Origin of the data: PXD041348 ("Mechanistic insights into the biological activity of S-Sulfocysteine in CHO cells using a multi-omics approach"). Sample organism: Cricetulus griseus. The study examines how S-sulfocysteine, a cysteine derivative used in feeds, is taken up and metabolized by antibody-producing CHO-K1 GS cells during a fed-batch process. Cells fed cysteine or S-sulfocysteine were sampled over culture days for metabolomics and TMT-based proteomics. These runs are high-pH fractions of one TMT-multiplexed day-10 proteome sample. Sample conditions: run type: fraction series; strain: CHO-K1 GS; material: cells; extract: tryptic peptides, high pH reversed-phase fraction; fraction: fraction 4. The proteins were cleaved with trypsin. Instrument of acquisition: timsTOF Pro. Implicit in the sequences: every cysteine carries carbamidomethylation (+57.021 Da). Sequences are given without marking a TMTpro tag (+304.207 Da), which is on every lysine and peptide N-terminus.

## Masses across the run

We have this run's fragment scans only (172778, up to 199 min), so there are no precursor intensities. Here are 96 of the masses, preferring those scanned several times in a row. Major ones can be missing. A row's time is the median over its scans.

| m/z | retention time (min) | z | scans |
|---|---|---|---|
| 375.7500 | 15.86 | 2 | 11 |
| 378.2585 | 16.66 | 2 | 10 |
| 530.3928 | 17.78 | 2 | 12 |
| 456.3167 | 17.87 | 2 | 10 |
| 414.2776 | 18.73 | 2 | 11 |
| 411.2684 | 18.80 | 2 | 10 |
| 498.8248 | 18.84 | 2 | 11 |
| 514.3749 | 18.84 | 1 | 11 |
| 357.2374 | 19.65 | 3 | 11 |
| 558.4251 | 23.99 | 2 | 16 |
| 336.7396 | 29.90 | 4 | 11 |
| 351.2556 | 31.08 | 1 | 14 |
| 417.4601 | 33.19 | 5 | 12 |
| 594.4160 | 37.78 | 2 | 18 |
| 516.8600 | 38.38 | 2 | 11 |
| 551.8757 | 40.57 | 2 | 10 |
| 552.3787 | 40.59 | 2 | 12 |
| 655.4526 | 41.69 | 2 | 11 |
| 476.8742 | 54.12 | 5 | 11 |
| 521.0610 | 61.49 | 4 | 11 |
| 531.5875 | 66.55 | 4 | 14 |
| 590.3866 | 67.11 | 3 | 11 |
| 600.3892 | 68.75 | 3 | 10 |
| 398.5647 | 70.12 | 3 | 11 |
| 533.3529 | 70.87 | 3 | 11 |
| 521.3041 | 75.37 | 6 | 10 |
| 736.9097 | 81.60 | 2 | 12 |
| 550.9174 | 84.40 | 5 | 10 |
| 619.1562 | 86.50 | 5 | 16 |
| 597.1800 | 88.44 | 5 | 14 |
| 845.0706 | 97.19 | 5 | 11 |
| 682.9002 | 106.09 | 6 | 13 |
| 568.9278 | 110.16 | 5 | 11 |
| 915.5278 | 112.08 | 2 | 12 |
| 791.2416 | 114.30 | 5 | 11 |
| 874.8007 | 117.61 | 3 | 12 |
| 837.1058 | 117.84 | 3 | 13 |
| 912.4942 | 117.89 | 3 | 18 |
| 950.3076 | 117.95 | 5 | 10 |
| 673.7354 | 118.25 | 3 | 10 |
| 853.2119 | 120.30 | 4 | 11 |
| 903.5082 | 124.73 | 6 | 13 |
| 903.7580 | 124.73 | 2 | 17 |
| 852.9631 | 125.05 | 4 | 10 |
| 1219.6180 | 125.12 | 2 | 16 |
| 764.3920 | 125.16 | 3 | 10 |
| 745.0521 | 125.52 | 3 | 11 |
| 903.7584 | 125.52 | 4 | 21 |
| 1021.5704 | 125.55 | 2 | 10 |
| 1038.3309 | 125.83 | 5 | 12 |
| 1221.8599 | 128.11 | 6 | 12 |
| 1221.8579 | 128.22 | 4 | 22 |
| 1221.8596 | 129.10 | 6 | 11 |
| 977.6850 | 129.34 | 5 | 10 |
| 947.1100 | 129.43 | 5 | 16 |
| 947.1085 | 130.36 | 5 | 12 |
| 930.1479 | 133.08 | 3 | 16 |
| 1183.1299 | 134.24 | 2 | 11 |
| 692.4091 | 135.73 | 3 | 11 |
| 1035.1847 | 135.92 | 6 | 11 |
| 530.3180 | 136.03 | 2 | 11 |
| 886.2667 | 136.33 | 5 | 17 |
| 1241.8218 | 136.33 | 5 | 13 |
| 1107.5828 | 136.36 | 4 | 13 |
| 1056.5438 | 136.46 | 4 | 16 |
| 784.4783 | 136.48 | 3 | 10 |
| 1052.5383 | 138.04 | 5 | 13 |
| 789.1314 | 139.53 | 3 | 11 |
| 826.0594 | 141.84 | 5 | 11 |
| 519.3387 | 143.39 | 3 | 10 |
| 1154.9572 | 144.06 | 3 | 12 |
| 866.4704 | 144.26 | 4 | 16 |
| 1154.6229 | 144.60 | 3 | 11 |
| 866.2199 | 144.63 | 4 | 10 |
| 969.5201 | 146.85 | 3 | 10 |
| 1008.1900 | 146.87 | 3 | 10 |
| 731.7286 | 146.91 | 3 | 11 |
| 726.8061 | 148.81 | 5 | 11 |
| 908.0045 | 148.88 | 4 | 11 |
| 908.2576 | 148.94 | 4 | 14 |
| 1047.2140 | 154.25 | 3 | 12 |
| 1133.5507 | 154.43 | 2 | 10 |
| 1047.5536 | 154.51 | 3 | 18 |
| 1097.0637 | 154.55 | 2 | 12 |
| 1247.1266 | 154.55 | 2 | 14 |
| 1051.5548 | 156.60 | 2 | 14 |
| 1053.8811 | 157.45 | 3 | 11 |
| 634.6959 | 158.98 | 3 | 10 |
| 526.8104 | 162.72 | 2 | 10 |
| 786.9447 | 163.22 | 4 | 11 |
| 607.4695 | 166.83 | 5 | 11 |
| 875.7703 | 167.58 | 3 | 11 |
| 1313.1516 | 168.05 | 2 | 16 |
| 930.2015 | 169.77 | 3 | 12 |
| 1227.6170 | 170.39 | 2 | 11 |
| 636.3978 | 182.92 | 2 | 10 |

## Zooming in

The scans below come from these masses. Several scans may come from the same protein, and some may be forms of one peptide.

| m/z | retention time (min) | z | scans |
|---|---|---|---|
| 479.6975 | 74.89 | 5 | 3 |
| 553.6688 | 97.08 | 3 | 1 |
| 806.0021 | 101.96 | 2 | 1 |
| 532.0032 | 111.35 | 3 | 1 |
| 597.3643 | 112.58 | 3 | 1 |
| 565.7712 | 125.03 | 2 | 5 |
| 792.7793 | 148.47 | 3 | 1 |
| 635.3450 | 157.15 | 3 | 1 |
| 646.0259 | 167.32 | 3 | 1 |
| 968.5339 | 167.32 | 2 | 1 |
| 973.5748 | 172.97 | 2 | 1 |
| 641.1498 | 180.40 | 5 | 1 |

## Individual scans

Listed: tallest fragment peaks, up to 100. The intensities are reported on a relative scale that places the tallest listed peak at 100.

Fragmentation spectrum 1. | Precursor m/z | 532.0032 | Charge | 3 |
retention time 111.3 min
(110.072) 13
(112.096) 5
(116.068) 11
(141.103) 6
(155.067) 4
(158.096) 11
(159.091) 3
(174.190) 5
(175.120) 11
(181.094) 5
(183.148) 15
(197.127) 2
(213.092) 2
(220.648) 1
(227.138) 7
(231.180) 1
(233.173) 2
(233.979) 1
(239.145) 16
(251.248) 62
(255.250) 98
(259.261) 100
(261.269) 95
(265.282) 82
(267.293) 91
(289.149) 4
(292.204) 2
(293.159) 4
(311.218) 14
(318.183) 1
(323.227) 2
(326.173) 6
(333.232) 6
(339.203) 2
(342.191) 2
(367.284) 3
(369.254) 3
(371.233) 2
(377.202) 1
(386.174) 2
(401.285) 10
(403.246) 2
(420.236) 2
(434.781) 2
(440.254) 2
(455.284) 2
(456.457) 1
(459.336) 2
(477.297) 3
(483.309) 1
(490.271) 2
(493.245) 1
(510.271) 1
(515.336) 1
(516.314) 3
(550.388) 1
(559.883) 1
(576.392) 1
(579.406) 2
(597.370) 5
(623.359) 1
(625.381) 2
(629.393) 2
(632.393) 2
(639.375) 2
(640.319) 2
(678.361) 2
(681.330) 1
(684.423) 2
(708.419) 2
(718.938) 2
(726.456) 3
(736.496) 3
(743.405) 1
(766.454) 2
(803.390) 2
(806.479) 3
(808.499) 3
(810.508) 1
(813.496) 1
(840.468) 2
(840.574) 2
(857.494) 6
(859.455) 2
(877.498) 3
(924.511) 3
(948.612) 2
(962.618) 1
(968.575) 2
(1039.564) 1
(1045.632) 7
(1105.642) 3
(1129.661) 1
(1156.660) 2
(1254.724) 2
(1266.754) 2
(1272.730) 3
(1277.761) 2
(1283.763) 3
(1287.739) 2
Ions assigned: 175.120 -> y1+ +R | 401.285 -> y3+ +IL | 516.314 -> y4+ +D | 629.393 -> y5+ +L | 726.456 -> y6+ +P | 857.494 -> y7+ +M | 434.781 -> b2++ +KM | 483.309 -> b3++ +P | 597.370 -> b5++ +LD | 840.468 -> y7-NH3+ | 420.236 -> y7-H2O++ | 840.574 -> a2+
Best match: KMPLDILR
Certainty: 90%
Protein: Ras-related protein Rab-12 (A0A8C2LNY1)

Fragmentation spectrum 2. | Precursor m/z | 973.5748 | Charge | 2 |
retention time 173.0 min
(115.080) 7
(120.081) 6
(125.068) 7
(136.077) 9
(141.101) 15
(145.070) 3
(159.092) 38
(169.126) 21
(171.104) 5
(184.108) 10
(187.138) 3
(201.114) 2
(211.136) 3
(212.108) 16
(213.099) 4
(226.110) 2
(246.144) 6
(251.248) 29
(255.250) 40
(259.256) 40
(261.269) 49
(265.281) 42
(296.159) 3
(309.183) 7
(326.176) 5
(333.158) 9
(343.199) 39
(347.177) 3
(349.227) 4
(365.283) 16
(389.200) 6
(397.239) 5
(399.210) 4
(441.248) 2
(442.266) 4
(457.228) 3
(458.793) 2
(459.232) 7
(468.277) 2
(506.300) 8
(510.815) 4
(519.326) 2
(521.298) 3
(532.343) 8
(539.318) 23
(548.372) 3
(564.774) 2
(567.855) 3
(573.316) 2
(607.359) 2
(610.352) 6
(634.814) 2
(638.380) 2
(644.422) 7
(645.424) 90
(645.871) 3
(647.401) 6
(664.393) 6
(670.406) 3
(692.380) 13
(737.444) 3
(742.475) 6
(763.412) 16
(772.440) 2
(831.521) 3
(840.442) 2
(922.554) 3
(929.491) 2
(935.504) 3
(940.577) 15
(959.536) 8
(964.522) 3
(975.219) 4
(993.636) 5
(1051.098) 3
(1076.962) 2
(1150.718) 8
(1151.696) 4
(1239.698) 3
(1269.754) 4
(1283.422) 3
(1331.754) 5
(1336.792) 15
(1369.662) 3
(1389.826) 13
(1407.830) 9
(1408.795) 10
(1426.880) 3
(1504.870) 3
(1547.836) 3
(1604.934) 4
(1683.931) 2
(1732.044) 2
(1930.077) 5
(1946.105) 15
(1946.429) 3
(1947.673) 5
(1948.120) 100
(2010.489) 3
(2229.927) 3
Ions assigned: 246.144 -> y2+ +NL | 343.199 -> y3+ +P | 442.266 -> y4+ +V | 539.318 -> y5+ +P | 610.352 -> y6+ +A | 532.343 -> b2+ +NI | 645.424 -> b3+ +L | 742.475 -> b4+ +P | 940.577 -> b6+ +PT | 1150.718 -> b8+ +PI | 1336.792 -> b9+ +W | 1407.830 -> b10+ +A | 1504.870 -> b11+ +P | 1389.826 -> b10-H2O+ | 296.159 -> int PPT | 506.300 -> int PPTPI | 692.380 -> int PPTPIW | 159.092 -> imm. W
Best match: NILPPTPIWAPVPNL
Certainty: 99%
Protein: Protein transport protein Sec24B isoform X2 (Sec24b, A0A9J7J6I2)

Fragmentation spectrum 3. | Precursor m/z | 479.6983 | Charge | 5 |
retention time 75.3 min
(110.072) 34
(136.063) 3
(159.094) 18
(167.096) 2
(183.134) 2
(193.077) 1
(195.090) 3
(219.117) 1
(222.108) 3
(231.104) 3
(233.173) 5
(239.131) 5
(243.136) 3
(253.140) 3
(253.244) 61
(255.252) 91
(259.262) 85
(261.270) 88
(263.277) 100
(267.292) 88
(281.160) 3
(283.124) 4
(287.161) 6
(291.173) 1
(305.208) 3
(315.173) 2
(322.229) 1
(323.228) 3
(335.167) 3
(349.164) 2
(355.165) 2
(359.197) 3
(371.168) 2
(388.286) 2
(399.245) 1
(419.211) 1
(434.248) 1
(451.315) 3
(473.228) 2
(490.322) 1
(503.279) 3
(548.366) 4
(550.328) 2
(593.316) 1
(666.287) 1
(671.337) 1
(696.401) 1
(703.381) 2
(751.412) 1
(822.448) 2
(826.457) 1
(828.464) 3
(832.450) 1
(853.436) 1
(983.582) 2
Ions assigned: none
Best match: no confident match

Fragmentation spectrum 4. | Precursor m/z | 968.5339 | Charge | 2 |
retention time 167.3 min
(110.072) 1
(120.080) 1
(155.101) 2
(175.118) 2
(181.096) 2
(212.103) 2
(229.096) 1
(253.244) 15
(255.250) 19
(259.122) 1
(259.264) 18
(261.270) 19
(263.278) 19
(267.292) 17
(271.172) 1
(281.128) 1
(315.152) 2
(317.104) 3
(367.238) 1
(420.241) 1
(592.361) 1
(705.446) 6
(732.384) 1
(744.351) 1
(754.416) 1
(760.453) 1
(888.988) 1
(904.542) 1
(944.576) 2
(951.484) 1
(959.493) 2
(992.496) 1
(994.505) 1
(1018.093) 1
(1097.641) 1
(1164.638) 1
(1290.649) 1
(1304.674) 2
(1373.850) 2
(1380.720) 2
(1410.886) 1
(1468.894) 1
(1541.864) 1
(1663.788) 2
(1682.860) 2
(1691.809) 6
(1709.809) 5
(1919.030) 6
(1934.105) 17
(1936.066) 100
Ions assigned: 175.118 -> y1+ +R | 992.496 -> y8+ | 1290.649 -> y11+ +NAL | 420.241 -> b1+ +D | 760.453 -> b4+ +LLN | 944.576 -> b6+ +AL | 1936.066 -> prec+ | 120.080 -> imm. F
Best match: DLLNALPNMFINTR
Certainty: 90%
Protein: Protein transport protein Sec24B isoform X2 (Sec24b, A0A9J7J6I2)

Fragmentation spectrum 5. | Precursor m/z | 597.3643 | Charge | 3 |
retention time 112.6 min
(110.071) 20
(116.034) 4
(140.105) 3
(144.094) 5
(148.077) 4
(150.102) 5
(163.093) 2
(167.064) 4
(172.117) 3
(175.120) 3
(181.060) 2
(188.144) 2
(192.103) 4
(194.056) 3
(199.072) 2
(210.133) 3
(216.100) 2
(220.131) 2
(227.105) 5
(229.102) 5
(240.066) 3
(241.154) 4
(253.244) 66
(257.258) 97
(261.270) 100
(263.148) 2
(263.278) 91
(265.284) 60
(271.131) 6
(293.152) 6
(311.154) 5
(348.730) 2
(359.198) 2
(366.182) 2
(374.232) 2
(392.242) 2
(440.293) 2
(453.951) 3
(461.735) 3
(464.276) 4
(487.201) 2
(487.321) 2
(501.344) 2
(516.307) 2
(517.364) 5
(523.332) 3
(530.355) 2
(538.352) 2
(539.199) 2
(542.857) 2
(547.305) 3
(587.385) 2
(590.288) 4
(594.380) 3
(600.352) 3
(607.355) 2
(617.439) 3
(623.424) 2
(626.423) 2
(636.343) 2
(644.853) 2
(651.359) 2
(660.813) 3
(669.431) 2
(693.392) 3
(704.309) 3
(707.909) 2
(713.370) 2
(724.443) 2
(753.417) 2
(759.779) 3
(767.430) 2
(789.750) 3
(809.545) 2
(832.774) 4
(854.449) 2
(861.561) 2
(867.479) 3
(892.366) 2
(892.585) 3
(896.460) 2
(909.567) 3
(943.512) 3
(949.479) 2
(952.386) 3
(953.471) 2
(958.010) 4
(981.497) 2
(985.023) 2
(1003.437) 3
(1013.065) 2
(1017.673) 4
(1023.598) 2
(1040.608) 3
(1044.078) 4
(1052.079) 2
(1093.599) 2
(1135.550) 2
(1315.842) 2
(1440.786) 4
Ions assigned: none
Best match: unidentified

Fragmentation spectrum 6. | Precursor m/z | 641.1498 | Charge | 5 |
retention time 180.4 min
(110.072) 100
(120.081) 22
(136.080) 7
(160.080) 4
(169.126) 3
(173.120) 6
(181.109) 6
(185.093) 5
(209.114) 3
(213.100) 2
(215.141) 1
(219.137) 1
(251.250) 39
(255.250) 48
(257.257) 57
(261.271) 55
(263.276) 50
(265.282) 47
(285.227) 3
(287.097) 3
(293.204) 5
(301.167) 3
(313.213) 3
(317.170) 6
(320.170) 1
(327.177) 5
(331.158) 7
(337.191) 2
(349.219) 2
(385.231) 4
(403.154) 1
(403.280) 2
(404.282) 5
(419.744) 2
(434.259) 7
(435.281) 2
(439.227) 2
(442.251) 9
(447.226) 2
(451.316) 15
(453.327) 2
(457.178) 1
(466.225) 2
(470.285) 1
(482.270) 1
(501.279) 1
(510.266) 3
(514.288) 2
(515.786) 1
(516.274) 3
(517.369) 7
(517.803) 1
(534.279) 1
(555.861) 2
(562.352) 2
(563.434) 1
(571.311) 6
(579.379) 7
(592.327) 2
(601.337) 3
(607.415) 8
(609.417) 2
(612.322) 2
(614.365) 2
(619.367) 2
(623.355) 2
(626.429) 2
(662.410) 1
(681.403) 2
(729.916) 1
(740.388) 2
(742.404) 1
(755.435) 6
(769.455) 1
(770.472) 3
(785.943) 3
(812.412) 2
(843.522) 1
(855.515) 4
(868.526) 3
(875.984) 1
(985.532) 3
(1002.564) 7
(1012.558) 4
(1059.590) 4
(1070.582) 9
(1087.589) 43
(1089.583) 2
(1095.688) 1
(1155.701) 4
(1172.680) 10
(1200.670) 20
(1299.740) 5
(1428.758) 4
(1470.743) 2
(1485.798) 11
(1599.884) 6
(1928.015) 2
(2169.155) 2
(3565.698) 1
Ions assigned: none
Best match: no confident match
Several fragments fit a peptide of similar m/z: VIHDNFGIVEGLMTTVHAITATQK, 5+, precursor 641.56. Ions: 517.369 -> b2+ | 579.379 -> y2+ | 769.455 -> b4+ | 1087.589 -> b7+ | 1200.670 -> b8+ | 1299.740 -> b9+ | 1485.798 -> b11+

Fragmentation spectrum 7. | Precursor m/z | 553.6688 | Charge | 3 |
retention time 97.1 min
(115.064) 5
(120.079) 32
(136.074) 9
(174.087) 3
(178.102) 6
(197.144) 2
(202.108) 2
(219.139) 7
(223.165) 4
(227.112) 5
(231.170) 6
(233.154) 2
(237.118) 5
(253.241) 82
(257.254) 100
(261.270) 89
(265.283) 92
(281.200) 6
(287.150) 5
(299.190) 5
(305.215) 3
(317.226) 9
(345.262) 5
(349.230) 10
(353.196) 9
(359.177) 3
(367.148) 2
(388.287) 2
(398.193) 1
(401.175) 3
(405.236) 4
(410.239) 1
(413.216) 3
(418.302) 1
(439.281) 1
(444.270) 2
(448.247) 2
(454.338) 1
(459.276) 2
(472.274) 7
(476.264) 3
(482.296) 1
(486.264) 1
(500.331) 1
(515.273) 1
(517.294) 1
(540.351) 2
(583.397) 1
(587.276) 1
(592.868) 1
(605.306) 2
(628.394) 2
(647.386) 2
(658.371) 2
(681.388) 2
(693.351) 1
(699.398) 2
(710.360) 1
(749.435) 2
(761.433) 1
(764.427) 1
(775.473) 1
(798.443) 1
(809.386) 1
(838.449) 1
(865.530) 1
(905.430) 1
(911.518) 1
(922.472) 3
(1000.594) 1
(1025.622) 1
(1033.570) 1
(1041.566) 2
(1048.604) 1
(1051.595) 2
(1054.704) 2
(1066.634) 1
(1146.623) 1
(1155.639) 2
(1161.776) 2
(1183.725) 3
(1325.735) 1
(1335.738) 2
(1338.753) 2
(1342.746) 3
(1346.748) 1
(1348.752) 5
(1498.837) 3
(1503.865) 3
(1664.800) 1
Ions assigned: 476.264 -> y4+ | 605.306 -> y5+ +E | 809.386 -> y7+ +GF | 922.472 -> y8+ +I | 1054.704 -> b4+ | 1183.725 -> b5+ +E | 120.079 -> imm. F | 305.215 -> cleaved tag
Best match: KIGFEAVMR
Certainty: 90%
Protein: Protein transport protein Sec24B isoform X2 (Sec24b, A0A9J7J6I2)

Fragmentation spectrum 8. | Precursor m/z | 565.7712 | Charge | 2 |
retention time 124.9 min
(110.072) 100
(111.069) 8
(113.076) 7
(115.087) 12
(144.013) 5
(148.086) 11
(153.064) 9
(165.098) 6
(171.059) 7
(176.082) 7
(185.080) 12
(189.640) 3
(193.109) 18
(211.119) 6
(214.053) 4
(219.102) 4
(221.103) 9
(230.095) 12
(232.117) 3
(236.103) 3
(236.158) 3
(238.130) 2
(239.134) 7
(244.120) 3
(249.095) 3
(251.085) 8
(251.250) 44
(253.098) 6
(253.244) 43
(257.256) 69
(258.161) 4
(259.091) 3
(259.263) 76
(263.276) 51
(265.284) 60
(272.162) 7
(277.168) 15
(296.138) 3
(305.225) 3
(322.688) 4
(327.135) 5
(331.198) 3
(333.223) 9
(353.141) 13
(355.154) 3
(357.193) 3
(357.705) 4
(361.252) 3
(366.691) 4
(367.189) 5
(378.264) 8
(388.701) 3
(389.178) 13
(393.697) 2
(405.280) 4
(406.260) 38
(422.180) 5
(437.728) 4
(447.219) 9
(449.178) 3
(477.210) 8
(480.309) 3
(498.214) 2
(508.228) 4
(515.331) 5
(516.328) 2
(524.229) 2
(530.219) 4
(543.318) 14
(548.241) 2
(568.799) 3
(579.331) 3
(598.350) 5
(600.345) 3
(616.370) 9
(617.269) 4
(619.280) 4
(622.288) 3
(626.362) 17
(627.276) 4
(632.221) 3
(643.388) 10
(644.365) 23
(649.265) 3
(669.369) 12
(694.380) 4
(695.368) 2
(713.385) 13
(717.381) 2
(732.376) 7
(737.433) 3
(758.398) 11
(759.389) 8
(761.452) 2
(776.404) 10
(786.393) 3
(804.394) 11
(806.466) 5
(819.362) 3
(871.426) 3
Ions assigned: none
Best match: none found

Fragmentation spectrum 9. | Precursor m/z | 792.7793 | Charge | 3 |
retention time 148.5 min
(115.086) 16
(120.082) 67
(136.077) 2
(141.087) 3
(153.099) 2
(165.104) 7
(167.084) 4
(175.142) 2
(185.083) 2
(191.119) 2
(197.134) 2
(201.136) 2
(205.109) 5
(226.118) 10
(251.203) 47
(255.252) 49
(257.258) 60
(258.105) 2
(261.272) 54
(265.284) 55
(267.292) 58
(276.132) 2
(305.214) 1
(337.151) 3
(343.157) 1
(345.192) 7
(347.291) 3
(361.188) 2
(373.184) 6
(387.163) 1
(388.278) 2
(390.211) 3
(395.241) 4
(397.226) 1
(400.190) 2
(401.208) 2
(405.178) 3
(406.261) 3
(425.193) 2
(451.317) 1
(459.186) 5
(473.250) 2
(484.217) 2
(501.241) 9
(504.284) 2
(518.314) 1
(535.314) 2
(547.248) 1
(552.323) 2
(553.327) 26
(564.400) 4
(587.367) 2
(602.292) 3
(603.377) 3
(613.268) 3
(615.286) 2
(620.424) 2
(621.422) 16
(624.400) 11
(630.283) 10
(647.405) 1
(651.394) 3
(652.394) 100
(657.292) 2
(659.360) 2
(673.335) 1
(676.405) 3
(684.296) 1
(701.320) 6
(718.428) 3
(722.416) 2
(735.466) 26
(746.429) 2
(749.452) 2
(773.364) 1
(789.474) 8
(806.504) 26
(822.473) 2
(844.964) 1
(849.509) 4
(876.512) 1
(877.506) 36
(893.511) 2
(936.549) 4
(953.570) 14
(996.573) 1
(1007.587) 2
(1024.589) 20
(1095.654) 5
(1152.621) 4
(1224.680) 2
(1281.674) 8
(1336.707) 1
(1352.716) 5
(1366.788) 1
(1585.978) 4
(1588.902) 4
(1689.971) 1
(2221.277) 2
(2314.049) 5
Ions assigned: 564.400 -> y2+ +KL | 621.422 -> y3+ +G | 735.466 -> y4+ +N | 806.504 -> y5+ +A | 953.570 -> y6+ +F | 1095.654 -> y8+ +AA | 1224.680 -> y9+ +E | 406.261 -> b1+ +T | 553.327 -> b2+ +F | 652.394 -> b3+ +V | 749.452 -> b4+ +P | 877.506 -> b5+ +Q | 1024.589 -> b6+ +F | 1152.621 -> b7+ +Q | 1281.674 -> b8+ +E | 1352.716 -> b9+ +A | 718.428 -> y4-NH3+ | 789.474 -> y5-NH3+ | 395.241 -> y5-NH3++ | 936.549 -> y6-NH3+ | 1007.587 -> y7-NH3+ | 535.314 -> b2-H2O+ | 624.400 -> a3+ | 849.509 -> a5+ | 996.573 -> a6+ | 226.118 -> int PQ | 258.105 -> int QE | 276.132 -> int QF | 361.188 -> int AAFA | 373.184 -> int PQF | 387.163 -> int FQE-H2O | 405.178 -> int FQE | 501.241 -> int PQFQ | 630.283 -> int PQFQE | 701.320 -> int PQFQEA | 120.082 -> imm. F | 305.214 -> cleaved tag
Best match: TFVPQFQEAAFANGKL
Certainty: 99%
Protein: BRISC and BRCA1-A complex member 2 (Babam2, A0A8C2N3D6)

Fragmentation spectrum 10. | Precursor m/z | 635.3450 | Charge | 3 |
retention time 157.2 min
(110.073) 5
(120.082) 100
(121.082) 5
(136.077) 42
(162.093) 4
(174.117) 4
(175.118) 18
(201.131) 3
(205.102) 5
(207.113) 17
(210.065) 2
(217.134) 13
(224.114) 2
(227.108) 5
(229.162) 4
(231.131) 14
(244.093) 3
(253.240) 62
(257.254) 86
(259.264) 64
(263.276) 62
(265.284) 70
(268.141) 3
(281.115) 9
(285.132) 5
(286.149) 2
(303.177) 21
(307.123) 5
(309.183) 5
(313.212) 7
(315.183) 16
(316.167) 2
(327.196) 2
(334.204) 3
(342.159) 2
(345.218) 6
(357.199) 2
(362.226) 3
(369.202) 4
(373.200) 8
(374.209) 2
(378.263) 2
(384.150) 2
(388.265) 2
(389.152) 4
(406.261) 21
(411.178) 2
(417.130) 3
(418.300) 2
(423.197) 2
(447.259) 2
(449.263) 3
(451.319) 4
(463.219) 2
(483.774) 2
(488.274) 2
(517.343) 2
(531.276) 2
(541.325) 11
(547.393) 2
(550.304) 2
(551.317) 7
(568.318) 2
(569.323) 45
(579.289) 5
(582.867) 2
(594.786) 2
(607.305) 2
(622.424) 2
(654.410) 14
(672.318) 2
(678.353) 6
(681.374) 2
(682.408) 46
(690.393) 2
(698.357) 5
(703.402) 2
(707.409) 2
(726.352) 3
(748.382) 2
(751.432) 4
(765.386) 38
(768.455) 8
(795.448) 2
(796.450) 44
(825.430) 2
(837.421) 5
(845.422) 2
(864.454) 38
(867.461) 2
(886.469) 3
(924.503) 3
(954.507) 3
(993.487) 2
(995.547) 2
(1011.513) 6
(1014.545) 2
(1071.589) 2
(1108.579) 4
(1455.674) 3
Ions assigned: 175.118 -> y1+ +R | 303.177 -> y2+ +Q | 678.353 -> y5+ +FID | 765.386 -> y6+ +S | 864.454 -> y7+ +V | 1011.513 -> y8+ +F | 1108.579 -> y9+ +P | 406.261 -> b1+ +T | 569.323 -> b2+ +Y | 682.408 -> b3+ +I | 796.450 -> b4+ +N | 286.149 -> y2-NH3+ | 551.317 -> b2-H2O+ | 378.263 -> a1+ | 541.325 -> a2+ | 654.410 -> a3+ | 768.455 -> a4+ | 244.093 -> int DQ | 447.259 -> int VSFI | 463.219 -> int SFID | 120.082 -> imm. F | 136.077 -> imm. Y
Best match: TYINPFVSFIDQR
Certainty: 99%
Protein: Protein transport protein Sec24B isoform X2 (Sec24b, A0A9J7J6I2)

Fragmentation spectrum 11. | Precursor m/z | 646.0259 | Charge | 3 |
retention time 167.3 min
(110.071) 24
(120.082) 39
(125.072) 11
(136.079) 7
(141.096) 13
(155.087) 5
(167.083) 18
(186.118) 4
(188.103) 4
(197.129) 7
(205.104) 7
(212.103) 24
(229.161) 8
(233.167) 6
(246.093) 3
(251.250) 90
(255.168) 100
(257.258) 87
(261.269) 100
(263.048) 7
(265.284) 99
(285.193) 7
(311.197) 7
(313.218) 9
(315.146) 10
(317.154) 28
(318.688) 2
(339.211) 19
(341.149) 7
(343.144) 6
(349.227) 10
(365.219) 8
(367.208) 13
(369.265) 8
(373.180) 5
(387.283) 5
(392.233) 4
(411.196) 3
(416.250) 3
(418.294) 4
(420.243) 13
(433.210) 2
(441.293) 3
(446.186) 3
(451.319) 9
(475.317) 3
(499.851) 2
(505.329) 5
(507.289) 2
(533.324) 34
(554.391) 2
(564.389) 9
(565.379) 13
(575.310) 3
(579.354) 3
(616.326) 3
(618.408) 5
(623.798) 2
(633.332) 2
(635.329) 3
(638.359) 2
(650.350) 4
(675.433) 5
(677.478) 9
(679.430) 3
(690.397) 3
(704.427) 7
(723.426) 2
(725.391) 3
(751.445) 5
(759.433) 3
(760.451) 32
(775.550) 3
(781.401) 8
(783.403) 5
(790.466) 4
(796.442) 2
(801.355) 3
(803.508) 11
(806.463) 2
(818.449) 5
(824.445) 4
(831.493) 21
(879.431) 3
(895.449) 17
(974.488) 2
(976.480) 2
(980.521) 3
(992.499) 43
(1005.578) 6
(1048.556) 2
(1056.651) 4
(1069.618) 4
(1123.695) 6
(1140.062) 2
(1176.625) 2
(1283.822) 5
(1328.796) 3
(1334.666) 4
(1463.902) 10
The same neutral mass as scan 4, in a different charge state and at about the same time. Shared peaks include that scan's b1+, b4+ and y8+.
Ions assigned: 650.350 -> y5+ | 781.401 -> y6+ +M | 895.449 -> y7+ +N | 992.499 -> y8+ +P | 1176.625 -> y10+ +AL | 420.243 -> b1+ +D | 533.324 -> b2+ +L | 760.451 -> b4+ +LN | 831.493 -> b5+ +A | 373.180 -> y3-NH3+ | 633.332 -> y5-NH3+ | 974.488 -> y8-H2O+ | 505.329 -> a2+ | 618.408 -> a3+ | 120.082 -> imm. F
Best match: DLLNALPNMFINTR
Certainty: 99%
Protein: Protein transport protein Sec24B isoform X2 (Sec24b, A0A9J7J6I2)

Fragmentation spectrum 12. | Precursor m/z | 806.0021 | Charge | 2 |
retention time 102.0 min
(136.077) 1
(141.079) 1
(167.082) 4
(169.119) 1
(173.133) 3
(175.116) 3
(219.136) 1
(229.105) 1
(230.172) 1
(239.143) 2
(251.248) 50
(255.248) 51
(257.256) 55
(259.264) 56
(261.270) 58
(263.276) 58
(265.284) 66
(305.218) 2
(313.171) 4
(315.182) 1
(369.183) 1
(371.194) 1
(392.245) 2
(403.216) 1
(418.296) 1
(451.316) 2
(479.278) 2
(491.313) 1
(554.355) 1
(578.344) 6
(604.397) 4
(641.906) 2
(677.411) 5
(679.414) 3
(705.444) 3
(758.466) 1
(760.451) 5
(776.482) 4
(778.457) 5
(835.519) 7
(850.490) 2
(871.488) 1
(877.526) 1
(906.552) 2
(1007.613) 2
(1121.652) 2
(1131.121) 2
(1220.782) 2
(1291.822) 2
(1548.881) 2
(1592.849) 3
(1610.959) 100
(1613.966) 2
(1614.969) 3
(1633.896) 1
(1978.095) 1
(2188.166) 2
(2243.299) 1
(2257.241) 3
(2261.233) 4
Ions assigned: 451.316 -> y1+ +K | 835.519 -> y5+ | 906.552 -> y6+ +A | 392.245 -> b1+ +S | 491.313 -> b2+ +V | 604.397 -> b3+ +L | 705.444 -> b4+ +T | 776.482 -> b5+ +A | 758.466 -> b5-H2O+
Best match: SVLTAPSSLK
Certainty: 90%
Protein: Protein transport protein Sec24B isoform X2 (Sec24b, A0A9J7J6I2)

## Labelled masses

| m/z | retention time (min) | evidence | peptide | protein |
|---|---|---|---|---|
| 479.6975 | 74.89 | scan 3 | unknown | - |
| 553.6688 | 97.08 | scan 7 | KIGFEAVMR | Sec24b |
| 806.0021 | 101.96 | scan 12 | SVLTAPSSLK | Sec24b |
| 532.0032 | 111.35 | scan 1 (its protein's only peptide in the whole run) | KMPLDILR | Ras-related protein Rab-12 (A0A8C2LNY1) (rests on one peptide) |
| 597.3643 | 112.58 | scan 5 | unknown | - |
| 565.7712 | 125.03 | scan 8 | unknown | - |
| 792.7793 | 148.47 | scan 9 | TFVPQFQEAAFANGKL | Babam2 |
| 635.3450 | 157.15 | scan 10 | TYINPFVSFIDQR | Sec24b |
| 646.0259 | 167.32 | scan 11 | DLLNALPNMFINTR | Sec24b |
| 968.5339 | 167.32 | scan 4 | DLLNALPNMFINTR | Sec24b |
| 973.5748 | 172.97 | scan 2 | NILPPTPIWAPVPNL | Sec24b |
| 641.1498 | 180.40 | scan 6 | unknown | - |

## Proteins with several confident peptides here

- Scans 2, 4, 7, 10, 11 and 12: 5 peptides of Protein transport protein Sec24B isoform X2 (Sec24b, A0A9J7J6I2). These scans cover residues 545-559, 623-635, 784-797, 930-938 and 1076-1085 of its 1281 residues.